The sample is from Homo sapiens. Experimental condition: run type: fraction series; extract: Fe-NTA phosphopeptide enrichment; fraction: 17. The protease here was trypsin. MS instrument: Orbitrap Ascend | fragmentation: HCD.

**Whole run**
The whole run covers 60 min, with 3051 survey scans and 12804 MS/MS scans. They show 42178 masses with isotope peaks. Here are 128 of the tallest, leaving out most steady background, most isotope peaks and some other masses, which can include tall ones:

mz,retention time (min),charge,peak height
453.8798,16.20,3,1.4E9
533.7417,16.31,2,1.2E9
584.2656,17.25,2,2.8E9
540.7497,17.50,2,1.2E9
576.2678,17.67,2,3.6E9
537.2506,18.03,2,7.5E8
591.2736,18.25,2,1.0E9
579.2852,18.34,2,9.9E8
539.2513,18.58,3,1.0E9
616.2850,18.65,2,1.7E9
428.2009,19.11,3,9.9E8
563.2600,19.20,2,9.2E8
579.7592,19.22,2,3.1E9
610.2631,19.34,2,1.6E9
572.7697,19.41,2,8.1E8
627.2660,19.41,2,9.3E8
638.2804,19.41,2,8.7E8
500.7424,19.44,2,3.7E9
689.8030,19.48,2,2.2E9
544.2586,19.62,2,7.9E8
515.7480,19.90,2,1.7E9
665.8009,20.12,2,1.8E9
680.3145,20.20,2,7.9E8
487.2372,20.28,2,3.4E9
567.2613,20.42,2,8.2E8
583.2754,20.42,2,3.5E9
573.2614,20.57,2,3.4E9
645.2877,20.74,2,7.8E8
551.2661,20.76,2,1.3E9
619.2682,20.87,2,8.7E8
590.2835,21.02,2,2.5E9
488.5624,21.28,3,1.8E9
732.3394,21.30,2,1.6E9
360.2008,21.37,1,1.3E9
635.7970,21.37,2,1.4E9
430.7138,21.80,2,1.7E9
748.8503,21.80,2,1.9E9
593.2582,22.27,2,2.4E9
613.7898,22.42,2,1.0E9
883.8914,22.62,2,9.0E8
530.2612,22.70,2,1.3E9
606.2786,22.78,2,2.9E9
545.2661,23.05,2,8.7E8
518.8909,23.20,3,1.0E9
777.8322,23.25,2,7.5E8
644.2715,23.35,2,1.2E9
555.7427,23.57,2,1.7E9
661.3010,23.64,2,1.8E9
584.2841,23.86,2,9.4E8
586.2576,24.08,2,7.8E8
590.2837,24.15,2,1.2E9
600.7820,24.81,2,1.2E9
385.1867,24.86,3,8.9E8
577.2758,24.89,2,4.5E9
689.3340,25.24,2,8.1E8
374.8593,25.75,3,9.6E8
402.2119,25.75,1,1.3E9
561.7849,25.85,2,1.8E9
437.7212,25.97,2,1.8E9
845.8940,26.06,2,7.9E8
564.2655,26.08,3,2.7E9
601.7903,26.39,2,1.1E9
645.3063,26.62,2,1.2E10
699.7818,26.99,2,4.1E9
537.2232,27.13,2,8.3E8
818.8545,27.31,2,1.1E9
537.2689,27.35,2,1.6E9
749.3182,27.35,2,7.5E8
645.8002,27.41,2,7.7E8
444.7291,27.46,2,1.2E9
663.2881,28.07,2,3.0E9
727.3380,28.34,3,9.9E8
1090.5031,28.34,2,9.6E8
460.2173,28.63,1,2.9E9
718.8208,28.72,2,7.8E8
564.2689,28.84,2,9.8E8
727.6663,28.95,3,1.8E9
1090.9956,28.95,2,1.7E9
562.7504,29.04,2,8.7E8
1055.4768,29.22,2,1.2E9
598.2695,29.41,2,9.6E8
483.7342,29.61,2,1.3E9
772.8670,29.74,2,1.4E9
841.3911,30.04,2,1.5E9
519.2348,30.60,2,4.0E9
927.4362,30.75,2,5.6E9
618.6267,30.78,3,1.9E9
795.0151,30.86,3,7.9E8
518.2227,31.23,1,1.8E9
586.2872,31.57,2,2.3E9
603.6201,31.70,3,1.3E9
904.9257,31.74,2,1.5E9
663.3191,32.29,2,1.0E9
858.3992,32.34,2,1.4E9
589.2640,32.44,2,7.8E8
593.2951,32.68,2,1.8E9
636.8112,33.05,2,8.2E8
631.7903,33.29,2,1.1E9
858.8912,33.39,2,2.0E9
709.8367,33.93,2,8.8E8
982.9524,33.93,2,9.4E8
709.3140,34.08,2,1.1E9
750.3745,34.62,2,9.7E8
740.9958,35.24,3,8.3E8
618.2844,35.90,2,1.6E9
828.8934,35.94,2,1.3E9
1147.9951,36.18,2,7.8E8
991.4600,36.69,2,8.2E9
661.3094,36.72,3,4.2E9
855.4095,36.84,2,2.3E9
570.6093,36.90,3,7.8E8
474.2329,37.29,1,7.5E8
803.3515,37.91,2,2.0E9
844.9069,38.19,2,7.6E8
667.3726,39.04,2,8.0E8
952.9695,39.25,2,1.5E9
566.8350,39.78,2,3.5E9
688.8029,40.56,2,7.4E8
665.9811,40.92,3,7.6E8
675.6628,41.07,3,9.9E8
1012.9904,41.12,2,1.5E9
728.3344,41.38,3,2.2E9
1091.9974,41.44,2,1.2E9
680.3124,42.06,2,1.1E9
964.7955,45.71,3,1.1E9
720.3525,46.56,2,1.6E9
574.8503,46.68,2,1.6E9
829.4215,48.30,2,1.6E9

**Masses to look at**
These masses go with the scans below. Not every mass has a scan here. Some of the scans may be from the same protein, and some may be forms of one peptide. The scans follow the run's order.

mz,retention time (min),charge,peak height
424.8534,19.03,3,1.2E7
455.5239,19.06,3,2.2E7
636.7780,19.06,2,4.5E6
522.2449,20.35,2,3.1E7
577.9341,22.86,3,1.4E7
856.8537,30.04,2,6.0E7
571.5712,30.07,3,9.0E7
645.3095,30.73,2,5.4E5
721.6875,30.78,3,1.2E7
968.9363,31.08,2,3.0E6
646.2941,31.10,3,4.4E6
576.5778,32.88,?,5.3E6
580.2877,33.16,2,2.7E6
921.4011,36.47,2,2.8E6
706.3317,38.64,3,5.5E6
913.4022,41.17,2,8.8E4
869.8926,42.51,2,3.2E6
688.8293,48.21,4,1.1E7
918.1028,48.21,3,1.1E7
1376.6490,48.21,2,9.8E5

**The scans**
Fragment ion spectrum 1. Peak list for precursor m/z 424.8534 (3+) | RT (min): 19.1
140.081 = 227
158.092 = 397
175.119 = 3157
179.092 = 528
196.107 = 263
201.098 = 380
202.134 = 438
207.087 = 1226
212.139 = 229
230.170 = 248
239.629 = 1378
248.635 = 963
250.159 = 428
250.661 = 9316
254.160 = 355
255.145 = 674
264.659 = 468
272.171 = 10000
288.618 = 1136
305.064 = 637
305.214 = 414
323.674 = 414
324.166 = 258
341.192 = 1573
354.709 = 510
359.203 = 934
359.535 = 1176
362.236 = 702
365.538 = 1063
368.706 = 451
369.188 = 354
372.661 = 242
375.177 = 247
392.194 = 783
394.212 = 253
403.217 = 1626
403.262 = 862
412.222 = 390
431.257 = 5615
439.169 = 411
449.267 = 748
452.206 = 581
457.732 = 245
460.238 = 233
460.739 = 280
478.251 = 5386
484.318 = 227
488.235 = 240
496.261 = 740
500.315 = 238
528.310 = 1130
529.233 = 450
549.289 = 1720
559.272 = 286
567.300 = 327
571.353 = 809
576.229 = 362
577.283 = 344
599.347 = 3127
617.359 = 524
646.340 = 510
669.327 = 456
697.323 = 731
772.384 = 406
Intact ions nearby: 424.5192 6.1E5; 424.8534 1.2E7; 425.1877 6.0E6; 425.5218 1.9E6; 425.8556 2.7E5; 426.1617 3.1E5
Match: [+304.2071]-GS[+79.9663]PAHS[+79.9663]PR (confidence 99%)
Peak labels:
y1	175.12
y2	272.17
y3	439.17
y4	576.23
y4++	288.62
y6++	372.66
b1	362.24
b2	529.23
b4	697.32
y1-NH3	158.09
y2-H2O	254.16
y2-NH3	255.15
y3-H3PO4	341.19
y4-H3PO4	478.25
y4-H3PO4++	239.63
y5-H3PO4	549.29
y6-H3PO4	646.34
y6-H3PO4++	323.67
b2-H3PO4	431.26
b3-H3PO4	528.31
b4-H3PO4	599.35
b5-H3PO4++	368.71
b6-H3PO4++	452.21
a4	669.33
prec-H3PO4+++	392.19
internal HS[+79.9663]	305.06
whole tag	305.21

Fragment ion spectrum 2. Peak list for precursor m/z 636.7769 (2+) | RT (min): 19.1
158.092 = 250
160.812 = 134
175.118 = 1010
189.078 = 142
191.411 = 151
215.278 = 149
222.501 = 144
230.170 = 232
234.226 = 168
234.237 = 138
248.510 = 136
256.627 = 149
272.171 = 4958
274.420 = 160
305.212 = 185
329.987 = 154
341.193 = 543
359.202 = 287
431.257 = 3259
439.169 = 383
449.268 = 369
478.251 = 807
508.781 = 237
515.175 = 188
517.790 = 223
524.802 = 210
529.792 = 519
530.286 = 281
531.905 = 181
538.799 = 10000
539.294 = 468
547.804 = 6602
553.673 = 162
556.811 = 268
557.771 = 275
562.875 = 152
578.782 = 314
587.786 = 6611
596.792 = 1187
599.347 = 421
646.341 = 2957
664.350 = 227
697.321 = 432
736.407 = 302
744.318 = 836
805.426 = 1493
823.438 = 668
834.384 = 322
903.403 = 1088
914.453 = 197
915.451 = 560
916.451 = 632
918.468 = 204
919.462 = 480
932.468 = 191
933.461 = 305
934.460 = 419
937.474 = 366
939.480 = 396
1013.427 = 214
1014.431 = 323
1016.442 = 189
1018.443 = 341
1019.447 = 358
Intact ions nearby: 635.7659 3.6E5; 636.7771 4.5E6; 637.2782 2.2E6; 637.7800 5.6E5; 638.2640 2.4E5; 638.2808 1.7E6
Same neutral mass as scan 1, at another charge and at about the same time. The peaks in common include that scan's b4, y1, y2 and y3.
Match: [+304.2071]-GS[+79.9663]PAHS[+79.9663]PR (confidence 99%)
Peak labels:
y1	175.12
y2	272.17
y3	439.17
y6	744.32
b4	697.32
b5	834.38
y1-NH3	158.09
y3-H3PO4	341.19
y4-H3PO4	478.25
y6-H3PO4	646.34
b2-H3PO4	431.26
b4-H3PO4	599.35
b5-H3PO4	736.41
b6-H3PO4	903.40
prec-H3PO4++	587.79
whole tag	305.21

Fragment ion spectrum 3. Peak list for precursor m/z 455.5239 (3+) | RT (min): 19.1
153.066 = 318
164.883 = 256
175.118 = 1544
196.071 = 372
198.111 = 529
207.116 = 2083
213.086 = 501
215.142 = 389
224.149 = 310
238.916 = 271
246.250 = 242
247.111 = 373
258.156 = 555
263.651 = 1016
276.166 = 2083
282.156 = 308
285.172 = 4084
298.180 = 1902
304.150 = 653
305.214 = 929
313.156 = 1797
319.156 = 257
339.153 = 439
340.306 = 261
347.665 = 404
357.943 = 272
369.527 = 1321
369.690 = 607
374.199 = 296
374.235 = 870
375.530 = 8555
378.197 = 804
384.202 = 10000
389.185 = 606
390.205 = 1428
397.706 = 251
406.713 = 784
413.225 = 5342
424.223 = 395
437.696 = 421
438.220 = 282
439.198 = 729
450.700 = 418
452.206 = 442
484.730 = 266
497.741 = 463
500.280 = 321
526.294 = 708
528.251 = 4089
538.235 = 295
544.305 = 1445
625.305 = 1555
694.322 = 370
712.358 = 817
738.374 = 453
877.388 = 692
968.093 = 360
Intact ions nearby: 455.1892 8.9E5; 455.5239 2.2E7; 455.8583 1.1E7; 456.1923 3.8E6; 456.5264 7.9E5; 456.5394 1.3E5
Match: [+304.2071]-S[+79.9663]TS[+79.9663]PDHTR (confidence 55%); alternatively [+304.2071]-ST[+79.9663]S[+79.9663]PDHTR (confidence 40%)
The doubt is over which residue is modified.
Peak labels for the leading candidate:
y1	175.12
y2	276.17
y3	413.23
y3++	207.12
y4	528.25
y5	625.31
y5++	313.16
y2-H2O	258.16
y3-H2O++	198.11
y5-H2O++	304.15
y6-H3PO4	694.32
y6-H3PO4++	347.67
whole tag	305.21

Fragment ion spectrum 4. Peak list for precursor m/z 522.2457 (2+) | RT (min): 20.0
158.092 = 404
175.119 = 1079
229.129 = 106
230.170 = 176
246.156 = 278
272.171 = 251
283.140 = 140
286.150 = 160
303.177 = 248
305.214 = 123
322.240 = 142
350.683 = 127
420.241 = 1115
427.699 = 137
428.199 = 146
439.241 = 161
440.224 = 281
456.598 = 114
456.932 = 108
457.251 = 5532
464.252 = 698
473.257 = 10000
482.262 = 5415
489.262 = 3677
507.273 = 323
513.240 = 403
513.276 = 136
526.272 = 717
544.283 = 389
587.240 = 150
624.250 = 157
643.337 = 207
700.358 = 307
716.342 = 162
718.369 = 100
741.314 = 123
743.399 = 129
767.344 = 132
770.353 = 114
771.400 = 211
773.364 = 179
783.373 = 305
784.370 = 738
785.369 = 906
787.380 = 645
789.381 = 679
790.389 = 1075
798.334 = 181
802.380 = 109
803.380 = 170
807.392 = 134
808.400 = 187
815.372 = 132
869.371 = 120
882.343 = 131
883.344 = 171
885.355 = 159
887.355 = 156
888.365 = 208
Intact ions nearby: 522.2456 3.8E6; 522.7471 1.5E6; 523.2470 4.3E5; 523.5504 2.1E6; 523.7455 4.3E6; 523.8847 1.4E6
Match: [+304.2071]-DS[+79.9663]PGGAR (confidence 99%)
Peak labels:
y1	175.12
y2	246.16
y3	303.18
y5	457.25
y5++	229.13
y6	624.25
b1	420.24
b2	587.24
b4	741.31
b5	798.33
b6	869.37
y1-NH3	158.09
y3-NH3	286.15
y5-NH3	440.22
y6-H3PO4	526.27
b2-H3PO4	489.26
b4-H3PO4	643.34
b5-H3PO4	700.36
b6-H3PO4	771.40
prec-H3PO4++	473.26
prec-H2O++	513.24
internal PGGA	283.14
whole tag	305.21

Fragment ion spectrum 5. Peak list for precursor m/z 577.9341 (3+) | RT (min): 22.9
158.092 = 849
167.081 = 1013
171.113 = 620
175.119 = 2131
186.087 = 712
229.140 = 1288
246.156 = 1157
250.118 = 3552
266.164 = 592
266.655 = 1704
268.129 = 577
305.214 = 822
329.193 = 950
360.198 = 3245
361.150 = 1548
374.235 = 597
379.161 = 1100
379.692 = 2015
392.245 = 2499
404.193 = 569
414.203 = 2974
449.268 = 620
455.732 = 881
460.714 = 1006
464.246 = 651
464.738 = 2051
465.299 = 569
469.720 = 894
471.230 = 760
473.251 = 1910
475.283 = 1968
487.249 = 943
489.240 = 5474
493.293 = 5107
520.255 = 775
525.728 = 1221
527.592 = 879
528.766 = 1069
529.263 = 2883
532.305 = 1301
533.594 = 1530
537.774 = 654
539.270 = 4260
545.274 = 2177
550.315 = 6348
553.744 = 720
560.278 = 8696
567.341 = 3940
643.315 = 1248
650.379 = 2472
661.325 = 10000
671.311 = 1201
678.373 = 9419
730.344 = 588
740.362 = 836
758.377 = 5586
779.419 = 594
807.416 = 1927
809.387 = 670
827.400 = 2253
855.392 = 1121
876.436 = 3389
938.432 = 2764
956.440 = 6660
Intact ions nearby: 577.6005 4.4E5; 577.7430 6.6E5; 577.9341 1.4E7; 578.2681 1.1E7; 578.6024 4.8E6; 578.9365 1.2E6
Match: [+304.2071]-STGQES[+79.9663]PTAENAR (confidence 99%)
Peak labels:
y1	175.12
y2	246.16
y3	360.20
y4	489.24
y5	560.28
y6	661.33
y7	758.38
y7++	379.69
b1	392.25
b2	493.29
b3	550.32
b4	678.37
b5	807.42
y1-NH3	158.09
y4-H2O	471.23
y6-H2O	643.32
y7-H2O	740.36
y8-H3PO4	827.40
y8-H3PO4++	414.20
y9-H3PO4	956.44
b2-H2O	475.28
b3-H2O	532.31
b6-H3PO4	876.44
a2	465.30
a4	650.38
a5	779.42
prec-H3PO4+++	545.27
internal GQ	186.09
whole tag	305.21

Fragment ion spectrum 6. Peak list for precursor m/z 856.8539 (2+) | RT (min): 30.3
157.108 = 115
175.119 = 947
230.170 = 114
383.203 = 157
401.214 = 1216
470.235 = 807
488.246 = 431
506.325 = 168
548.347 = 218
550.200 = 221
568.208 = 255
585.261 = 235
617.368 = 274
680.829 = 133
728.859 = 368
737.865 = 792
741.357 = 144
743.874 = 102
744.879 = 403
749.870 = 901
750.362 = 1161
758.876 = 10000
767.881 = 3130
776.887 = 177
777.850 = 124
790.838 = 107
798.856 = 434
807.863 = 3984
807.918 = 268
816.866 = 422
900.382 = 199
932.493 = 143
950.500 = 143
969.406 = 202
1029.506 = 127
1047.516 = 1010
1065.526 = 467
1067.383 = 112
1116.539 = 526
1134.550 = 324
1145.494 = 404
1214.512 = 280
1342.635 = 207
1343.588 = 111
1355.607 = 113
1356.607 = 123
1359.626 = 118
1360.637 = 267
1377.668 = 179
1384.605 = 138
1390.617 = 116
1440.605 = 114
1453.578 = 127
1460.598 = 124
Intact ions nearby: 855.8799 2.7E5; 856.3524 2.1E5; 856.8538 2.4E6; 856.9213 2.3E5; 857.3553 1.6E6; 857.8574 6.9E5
Match: [+304.2071]-SRS[+79.9663]WEDS[+79.9663]PER (confidence 98%)
Peak labels:
y1	175.12
y3	401.21
y4	568.21
b2	548.35
b6	1145.49
y1-H2O	157.11
y3-H2O	383.20
y4-H3PO4	470.24
y4-H2O	550.20
y5-H3PO4	585.26
y7-H3PO4	900.38
y8-H3PO4	1067.38
b3-H3PO4	617.37
b5-H3PO4	932.49
b6-H3PO4	1047.52
b7-H3PO4	1214.51
b9-H3PO4	1440.61
prec-H3PO4++	807.86

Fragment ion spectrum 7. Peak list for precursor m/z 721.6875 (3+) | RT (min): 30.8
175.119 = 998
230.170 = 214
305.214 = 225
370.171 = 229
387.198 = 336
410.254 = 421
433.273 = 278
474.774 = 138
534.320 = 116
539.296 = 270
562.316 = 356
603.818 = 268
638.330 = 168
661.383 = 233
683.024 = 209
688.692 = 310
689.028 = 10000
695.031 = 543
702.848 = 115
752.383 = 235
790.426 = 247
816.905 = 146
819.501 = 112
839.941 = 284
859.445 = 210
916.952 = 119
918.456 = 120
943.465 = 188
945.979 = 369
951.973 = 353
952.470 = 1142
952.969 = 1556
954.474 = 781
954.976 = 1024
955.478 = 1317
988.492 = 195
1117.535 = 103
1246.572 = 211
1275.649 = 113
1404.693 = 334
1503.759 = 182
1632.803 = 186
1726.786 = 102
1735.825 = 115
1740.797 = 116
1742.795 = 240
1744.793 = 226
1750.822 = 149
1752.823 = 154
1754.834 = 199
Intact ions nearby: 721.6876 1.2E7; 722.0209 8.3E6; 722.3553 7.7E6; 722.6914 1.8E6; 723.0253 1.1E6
Match: [+304.2071]-QEVES[+79.9663]EEEK[+304.2071]PDR (confidence 99%)
Peak labels:
y1	175.12
y3	387.20
y4	819.50
y4++	410.25
y5++	474.77
y6++	539.30
y7++	603.82
b1	433.27
b2	562.32
b3	661.38
b4	790.43
y3-NH3	370.17
y8-H3PO4	1275.65
y8-H3PO4++	638.33
y9-H3PO4	1404.69
y9-H3PO4++	702.85
y10-H3PO4	1503.76
y10-H3PO4++	752.38
y11-H3PO4	1632.80
y11-H3PO4++	816.91
b5-H3PO4	859.45
b6-H3PO4	988.49
b7-H3PO4	1117.54
b8-H3PO4	1246.57
b9-H3PO4++	839.94
b11-H3PO4++	945.98
a2	534.32
prec-H3PO4+++	689.03
whole tag	305.21

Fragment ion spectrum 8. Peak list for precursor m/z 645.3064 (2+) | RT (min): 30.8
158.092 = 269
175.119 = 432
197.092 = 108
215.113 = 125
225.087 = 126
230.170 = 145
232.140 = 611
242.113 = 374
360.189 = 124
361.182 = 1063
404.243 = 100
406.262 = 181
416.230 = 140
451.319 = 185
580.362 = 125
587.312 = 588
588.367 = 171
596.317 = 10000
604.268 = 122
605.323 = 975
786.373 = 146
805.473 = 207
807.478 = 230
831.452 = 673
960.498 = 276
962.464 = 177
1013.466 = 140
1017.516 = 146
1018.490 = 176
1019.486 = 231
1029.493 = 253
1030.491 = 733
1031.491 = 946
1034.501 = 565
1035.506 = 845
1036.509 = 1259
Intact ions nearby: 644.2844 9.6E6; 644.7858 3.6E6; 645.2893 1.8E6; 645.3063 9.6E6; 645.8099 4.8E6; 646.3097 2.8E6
Match: [+304.2071]-TLS[+79.9663]QDEGR (confidence 98%)
Peak labels:
y1	175.12
y2	232.14
y3	361.18
y5	604.27
b1	406.26
y1-NH3	158.09
y2-NH3	215.11
y7-H3PO4	786.37
b3-H3PO4	588.37
b5-H3PO4	831.45
b6-H3PO4	960.50
b7-H3PO4	1017.52
prec-H3PO4++	596.32

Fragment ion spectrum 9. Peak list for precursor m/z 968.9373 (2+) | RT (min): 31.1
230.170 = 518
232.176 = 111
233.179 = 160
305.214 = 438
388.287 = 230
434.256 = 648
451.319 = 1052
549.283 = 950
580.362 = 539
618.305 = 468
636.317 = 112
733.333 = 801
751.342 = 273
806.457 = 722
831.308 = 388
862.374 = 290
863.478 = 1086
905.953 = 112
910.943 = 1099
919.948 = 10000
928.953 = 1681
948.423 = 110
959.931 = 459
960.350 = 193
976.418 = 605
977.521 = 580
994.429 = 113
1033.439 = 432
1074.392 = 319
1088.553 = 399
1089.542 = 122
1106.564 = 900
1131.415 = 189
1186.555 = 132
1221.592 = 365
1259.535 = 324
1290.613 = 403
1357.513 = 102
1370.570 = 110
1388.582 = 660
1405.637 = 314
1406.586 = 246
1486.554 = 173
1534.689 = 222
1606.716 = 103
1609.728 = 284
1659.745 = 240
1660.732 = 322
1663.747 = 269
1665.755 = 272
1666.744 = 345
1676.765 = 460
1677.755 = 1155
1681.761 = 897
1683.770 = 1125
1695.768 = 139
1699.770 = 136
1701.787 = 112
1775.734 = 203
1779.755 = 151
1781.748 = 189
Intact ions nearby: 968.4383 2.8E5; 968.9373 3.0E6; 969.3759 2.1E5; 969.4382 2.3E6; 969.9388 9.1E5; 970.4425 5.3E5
Match: [+304.2071]-EDS[+79.9663]DENGPEEK[+304.2071] (confidence 99%)
Peak labels:
y1	451.32
y2	580.36
y4	806.46
y5	863.48
y6	977.52
y7	1106.56
y8	1221.59
y9	1388.58
b1	434.26
b2	549.28
b4	831.31
b5	960.35
b6	1074.39
b7	1131.42
b9	1357.51
b10	1486.55
y7-H2O	1088.55
y7-NH3	1089.54
y9-H3PO4	1290.61
y9-H2O	1370.57
y10-H3PO4	1405.64
b3-H3PO4	618.31
b4-H3PO4	733.33
b5-H3PO4	862.37
b6-H3PO4	976.42
b7-H3PO4	1033.44
b9-H3PO4	1259.54
prec-H3PO4++	919.95
prec-H2O++	959.93
whole tag	305.21

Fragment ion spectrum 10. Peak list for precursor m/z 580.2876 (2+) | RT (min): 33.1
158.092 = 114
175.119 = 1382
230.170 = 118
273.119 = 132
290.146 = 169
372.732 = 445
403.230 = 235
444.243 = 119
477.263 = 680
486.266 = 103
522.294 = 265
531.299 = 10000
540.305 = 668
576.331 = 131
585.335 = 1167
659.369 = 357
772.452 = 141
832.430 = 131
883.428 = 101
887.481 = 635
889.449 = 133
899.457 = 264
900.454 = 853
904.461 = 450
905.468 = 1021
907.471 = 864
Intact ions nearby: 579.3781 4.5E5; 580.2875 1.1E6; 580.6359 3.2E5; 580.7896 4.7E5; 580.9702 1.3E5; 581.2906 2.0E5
Match: [+304.2071]-GDVT[+79.9663]IDR (confidence 99%)
Peak labels:
y1	175.12
y2	290.15
y3	403.23
b2	477.26
b3	576.33
y1-NH3	158.09
y2-NH3	273.12
y4-H3PO4	486.27
y5-H3PO4	585.34
b4-H3PO4	659.37
b5-H3PO4	772.45
b6-H3PO4	887.48
prec-H3PO4++	531.30

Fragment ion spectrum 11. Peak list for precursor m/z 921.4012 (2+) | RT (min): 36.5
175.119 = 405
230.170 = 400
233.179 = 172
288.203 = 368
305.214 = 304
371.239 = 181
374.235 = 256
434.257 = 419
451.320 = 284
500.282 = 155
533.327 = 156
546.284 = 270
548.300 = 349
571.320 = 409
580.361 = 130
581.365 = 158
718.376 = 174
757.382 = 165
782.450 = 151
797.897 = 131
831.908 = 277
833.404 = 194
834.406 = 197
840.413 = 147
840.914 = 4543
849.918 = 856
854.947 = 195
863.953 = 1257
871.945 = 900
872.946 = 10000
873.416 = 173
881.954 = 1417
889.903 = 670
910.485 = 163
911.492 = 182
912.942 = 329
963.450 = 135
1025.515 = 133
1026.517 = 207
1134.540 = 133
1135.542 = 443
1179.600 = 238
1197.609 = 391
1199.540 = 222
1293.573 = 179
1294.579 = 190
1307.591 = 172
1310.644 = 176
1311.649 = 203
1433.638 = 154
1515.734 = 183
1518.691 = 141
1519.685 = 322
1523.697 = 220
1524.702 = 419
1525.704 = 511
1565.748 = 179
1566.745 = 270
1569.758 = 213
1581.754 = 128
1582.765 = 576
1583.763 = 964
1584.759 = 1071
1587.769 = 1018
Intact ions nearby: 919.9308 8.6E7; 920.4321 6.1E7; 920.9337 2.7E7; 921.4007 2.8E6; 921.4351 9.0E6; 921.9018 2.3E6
Match: [+304.2071]-S[+79.9663]GDYSTM[+15.9949]EGPELR (confidence 55%); alternatively [+304.2071]-SGDY[+79.9663]STM[+15.9949]EGPELR (confidence 15%); alternatively [+304.2071]-SGDYS[+79.9663]TM[+15.9949]EGPELR (confidence 10%); alternatively [+304.2071]-SGDYST[+79.9663]M[+15.9949]EGPELR (confidence 5%)
The doubt is over which residue is modified.
Peak labels for the leading candidate:
y1	175.12
y2	288.20
y5	571.32
y10-CH4SO	1134.54
b3-H3PO4	546.28
whole tag	305.21

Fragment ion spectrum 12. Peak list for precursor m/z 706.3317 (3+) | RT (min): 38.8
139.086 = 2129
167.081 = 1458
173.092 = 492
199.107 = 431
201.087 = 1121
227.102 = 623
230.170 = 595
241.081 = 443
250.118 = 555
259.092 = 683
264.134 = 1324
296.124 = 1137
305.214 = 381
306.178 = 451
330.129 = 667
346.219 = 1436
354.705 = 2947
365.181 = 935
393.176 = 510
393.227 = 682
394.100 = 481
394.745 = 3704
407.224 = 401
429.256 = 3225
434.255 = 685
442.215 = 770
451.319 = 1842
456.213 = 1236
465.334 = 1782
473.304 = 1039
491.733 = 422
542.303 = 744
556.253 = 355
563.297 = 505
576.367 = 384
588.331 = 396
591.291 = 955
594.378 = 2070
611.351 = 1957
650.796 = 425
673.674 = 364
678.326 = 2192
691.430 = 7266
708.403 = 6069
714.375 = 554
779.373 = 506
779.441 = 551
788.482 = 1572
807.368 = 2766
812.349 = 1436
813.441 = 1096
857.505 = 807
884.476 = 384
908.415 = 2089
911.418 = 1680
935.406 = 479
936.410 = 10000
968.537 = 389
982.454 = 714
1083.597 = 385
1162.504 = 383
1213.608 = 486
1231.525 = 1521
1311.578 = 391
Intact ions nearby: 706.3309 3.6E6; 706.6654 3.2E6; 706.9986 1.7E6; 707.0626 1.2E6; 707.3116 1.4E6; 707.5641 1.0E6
Match: no confident match

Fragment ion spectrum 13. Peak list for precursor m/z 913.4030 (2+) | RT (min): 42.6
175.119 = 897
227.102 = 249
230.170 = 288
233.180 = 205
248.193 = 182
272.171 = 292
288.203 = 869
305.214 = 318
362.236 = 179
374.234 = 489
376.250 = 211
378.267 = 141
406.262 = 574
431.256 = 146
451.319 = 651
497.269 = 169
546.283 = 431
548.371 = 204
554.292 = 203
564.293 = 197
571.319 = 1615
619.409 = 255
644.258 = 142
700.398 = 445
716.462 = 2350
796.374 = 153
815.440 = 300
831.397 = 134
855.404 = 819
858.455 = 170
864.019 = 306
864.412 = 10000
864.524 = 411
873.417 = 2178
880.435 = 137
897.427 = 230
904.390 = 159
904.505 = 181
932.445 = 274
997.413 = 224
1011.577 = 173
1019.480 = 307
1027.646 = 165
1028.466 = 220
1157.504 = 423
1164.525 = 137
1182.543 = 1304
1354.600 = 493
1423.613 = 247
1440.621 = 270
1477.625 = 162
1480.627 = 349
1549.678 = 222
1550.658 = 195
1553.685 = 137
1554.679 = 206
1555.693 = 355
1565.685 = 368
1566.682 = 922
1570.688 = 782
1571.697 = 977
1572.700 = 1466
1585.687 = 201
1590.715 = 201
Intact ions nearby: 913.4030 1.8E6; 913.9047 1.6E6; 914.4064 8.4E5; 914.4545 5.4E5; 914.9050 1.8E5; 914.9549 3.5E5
Match: [+304.2071]-S[+79.9663]GDYSTMEGPELR (confidence 99%)
Peak labels:
y1	175.12
y2	288.20
y5	571.32
y7	831.40
y8	932.45
y9	1019.48
y10	1182.54
y12	1354.60
b3	644.26
y4-NH3	497.27
y5-NH3	554.29
y10-H2O	1164.53
b2-H3PO4	431.26
b3-H3PO4	546.28
b5-H3PO4	796.37
b6-H3PO4	897.43
b7-H3PO4	1028.47
b8-H3PO4	1157.50
b11-H3PO4	1440.62
prec-H3PO4++	864.41
prec-H2O++	904.39
internal PE	227.10
whole tag	305.21

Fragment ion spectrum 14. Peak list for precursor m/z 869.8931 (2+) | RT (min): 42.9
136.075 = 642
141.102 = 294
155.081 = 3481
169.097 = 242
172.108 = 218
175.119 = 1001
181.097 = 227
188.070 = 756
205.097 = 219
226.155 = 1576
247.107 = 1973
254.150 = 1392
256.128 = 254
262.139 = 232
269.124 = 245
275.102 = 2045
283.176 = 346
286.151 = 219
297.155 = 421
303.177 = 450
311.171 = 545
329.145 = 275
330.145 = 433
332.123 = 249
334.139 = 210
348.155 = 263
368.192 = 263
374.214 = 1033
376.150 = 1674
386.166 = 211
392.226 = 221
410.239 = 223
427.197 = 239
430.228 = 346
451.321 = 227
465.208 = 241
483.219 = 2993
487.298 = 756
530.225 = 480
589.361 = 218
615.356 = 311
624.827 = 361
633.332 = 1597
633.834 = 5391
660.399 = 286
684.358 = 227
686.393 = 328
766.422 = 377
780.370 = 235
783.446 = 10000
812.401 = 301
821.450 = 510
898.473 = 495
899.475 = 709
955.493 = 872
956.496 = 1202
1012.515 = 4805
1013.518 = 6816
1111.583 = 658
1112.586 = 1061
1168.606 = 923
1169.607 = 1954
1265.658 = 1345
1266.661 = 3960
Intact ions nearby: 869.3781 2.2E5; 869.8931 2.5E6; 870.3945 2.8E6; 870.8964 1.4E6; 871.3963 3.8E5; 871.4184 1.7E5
Match: [+42.0106]-SYT[+79.9663]PGVGGDPAQLAQR (confidence 65%); alternatively [+42.0106]-S[+79.9663]YTPGVGGDPAQLAQR (confidence 30%)
The doubt is over which residue is modified.
Peak labels for the leading candidate:
y1	175.12
y2	303.18
y3	374.21
y4	487.30
y5	615.36
y6	686.39
y7	783.45
y8	898.47
y9	955.49
y10	1012.52
y11	1111.58
y12	1168.61
y13	1265.66
y13++	633.33
y2-NH3	286.15
y7-NH3	766.42
b2-H2O	275.10
b3-H3PO4	376.15
b5-H3PO4	530.23
internal PA-CO	141.10
internal PG	155.08
internal PA	169.10
internal PGV	254.15
internal PAQ	297.16
internal PGVG	311.17
internal VGGD	329.15
internal PGVGG	368.19
internal PAQL	410.24
internal PGVGGD	483.22
imm Y	136.08

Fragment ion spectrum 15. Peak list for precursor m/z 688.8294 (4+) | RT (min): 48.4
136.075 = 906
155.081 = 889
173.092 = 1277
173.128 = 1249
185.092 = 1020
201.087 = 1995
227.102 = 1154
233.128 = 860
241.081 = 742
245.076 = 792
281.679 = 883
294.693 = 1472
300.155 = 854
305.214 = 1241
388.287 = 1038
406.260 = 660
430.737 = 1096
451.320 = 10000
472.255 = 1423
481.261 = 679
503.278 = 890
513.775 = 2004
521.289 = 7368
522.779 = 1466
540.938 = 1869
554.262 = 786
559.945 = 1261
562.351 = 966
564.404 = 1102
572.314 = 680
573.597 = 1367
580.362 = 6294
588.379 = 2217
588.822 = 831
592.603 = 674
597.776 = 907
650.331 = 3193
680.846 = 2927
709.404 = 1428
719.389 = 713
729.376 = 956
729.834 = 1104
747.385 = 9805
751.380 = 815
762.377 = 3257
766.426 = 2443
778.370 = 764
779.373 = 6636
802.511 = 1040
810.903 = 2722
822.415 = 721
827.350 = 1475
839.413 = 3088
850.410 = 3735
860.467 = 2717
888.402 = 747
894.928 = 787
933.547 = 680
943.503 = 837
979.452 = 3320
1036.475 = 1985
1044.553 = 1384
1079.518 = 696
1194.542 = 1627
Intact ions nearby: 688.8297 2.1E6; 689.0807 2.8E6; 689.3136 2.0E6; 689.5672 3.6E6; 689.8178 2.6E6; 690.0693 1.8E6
Match: [+304.2071]-SEPELTT[+79.9663]VAEVDESN[+0.9840]GEEK[+304.2071] (confidence 90%)
Peak labels:
y1	451.32
y2	580.36
y3	709.40
y4	766.43
b2	521.29
b4	747.39
b5	860.47
y2-H2O	562.35
y2-H2O++	281.68
y7-H2O	1079.52
y8-H2O	1194.54
y8-H2O++	597.78
b2-H2O	503.28
b4-H2O	729.38
b6-H2O	943.50
b7-H3PO4	1044.55
a4	719.39
internal AE-CO	173.09
internal AE	201.09
internal EP	227.10
internal DE	245.08
internal VAE	300.16
whole tag	305.21

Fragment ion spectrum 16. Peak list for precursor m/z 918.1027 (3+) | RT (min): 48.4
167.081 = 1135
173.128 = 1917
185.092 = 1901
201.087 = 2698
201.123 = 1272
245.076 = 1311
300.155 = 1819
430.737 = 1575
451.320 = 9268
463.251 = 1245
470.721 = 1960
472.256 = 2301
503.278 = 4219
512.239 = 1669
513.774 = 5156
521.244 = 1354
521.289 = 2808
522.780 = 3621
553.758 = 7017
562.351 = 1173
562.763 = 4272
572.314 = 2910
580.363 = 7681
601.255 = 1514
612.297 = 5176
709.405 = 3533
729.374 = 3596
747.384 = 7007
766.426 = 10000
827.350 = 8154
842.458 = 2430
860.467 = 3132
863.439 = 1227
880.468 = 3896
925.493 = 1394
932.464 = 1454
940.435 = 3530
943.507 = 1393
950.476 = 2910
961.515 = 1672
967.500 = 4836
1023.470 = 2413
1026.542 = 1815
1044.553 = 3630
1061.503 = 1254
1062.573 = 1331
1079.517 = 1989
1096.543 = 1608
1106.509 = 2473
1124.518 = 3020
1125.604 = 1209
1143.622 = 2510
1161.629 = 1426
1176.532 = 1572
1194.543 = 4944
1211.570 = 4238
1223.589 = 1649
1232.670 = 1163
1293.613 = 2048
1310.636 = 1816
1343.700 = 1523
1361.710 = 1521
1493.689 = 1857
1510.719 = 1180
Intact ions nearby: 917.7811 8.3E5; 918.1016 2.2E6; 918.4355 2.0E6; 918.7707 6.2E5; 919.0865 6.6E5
Match: [+304.2071]-S[+79.9663]EPELTTVAEVDESNGEEK[+304.2071] picked at isotope +1 (confidence 90%)
Peak labels:
y1	451.32
y2	580.36
y3	709.41
y4	766.43
y5	880.47
y6	967.50
y7	1096.54
y8	1211.57
y9	1310.64
y11	1510.72
b2	601.26
b4	827.35
b5	940.44
y2-H2O	562.35
y5-NH3	863.44
y6-NH3	950.48
y7-NH3	1079.52
y8-NH3	1194.54
y9-NH3	1293.61
y11-NH3	1493.69
b2-H3PO4	503.28
b4-H3PO4	729.37
b5-H3PO4	842.46
b6-H3PO4	943.51
b6-H2O	1023.47
b7-H3PO4	1044.55
b7-H2O	1124.52
b8-H3PO4	1143.62
b8-H2O	1223.59
b10-H3PO4	1343.70
internal TV-CO	173.13
internal AE	201.09
internal TV	201.12
internal DE	245.08
internal VAE	300.16

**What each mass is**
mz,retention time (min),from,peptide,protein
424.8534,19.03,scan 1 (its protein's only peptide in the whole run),[+304.2071]-GS[+79.9663]PAHS[+79.9663]PR,TLE4 (rests on one peptide)
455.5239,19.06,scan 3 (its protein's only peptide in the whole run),[+304.2071]-S[+79.9663]TS[+79.9663]PDHTR (site uncertain),AKAP17A (rests on one peptide)
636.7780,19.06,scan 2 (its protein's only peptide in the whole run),[+304.2071]-GS[+79.9663]PAHS[+79.9663]PR,TLE4 (rests on one peptide)
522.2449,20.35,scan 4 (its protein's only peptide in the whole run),[+304.2071]-DS[+79.9663]PGGAR,CEP85L (rests on one peptide)
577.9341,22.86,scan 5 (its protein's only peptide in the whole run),[+304.2071]-STGQES[+79.9663]PTAENAR,LAS1L (rests on one peptide)
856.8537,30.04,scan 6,[+304.2071]-SRS[+79.9663]WEDS[+79.9663]PER,TJP2
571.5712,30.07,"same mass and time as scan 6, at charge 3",[+304.2071]-SRS[+79.9663]WEDS[+79.9663]PER,TJP2
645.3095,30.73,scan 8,[+304.2071]-TLS[+79.9663]QDEGR,PLEKHA5
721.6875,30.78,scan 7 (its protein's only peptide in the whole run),[+304.2071]-QEVES[+79.9663]EEEK[+304.2071]PDR,KAT14 (rests on one peptide)
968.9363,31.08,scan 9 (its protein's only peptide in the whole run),[+304.2071]-EDS[+79.9663]DENGPEEK[+304.2071],MACROD2 (rests on one peptide)
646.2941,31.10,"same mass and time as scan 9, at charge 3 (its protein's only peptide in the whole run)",[+304.2071]-EDS[+79.9663]DENGPEEK[+304.2071],MACROD2 (rests on one peptide)
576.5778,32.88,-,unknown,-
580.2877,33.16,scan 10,[+304.2071]-GDVT[+79.9663]IDR,PLEKHA5
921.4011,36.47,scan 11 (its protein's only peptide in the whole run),[+304.2071]-S[+79.9663]GDYSTM[+15.9949]EGPELR (site uncertain),ARHGAP39 (rests on one peptide)
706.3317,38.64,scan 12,unknown,-
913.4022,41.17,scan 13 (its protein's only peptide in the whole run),[+304.2071]-S[+79.9663]GDYSTMEGPELR,ARHGAP39 (rests on one peptide)
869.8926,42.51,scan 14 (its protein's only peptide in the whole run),[+42.0106]-SYT[+79.9663]PGVGGDPAQLAQR (site uncertain),STX7 (rests on one peptide)
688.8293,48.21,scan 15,[+304.2071]-SEPELTT[+79.9663]VAEVDESN[+0.9840]GEEK[+304.2071],PLEKHA5
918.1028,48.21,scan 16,[+304.2071]-S[+79.9663]EPELTTVAEVDESNGEEK[+304.2071] picked at isotope +1,PLEKHA5
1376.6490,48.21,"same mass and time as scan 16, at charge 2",[+304.2071]-S[+79.9663]EPELTTVAEVDESNGEEK[+304.2071] picked at isotope +1,PLEKHA5

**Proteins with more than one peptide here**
- Scans 8, 10, 15 and 16: 3 peptides of Pleckstrin homology domain-containing family A member 5 (PLEKHA5, Q9HAU0). These scans cover residues 573-579, 615-622 and 809-827 of its 1116 residues.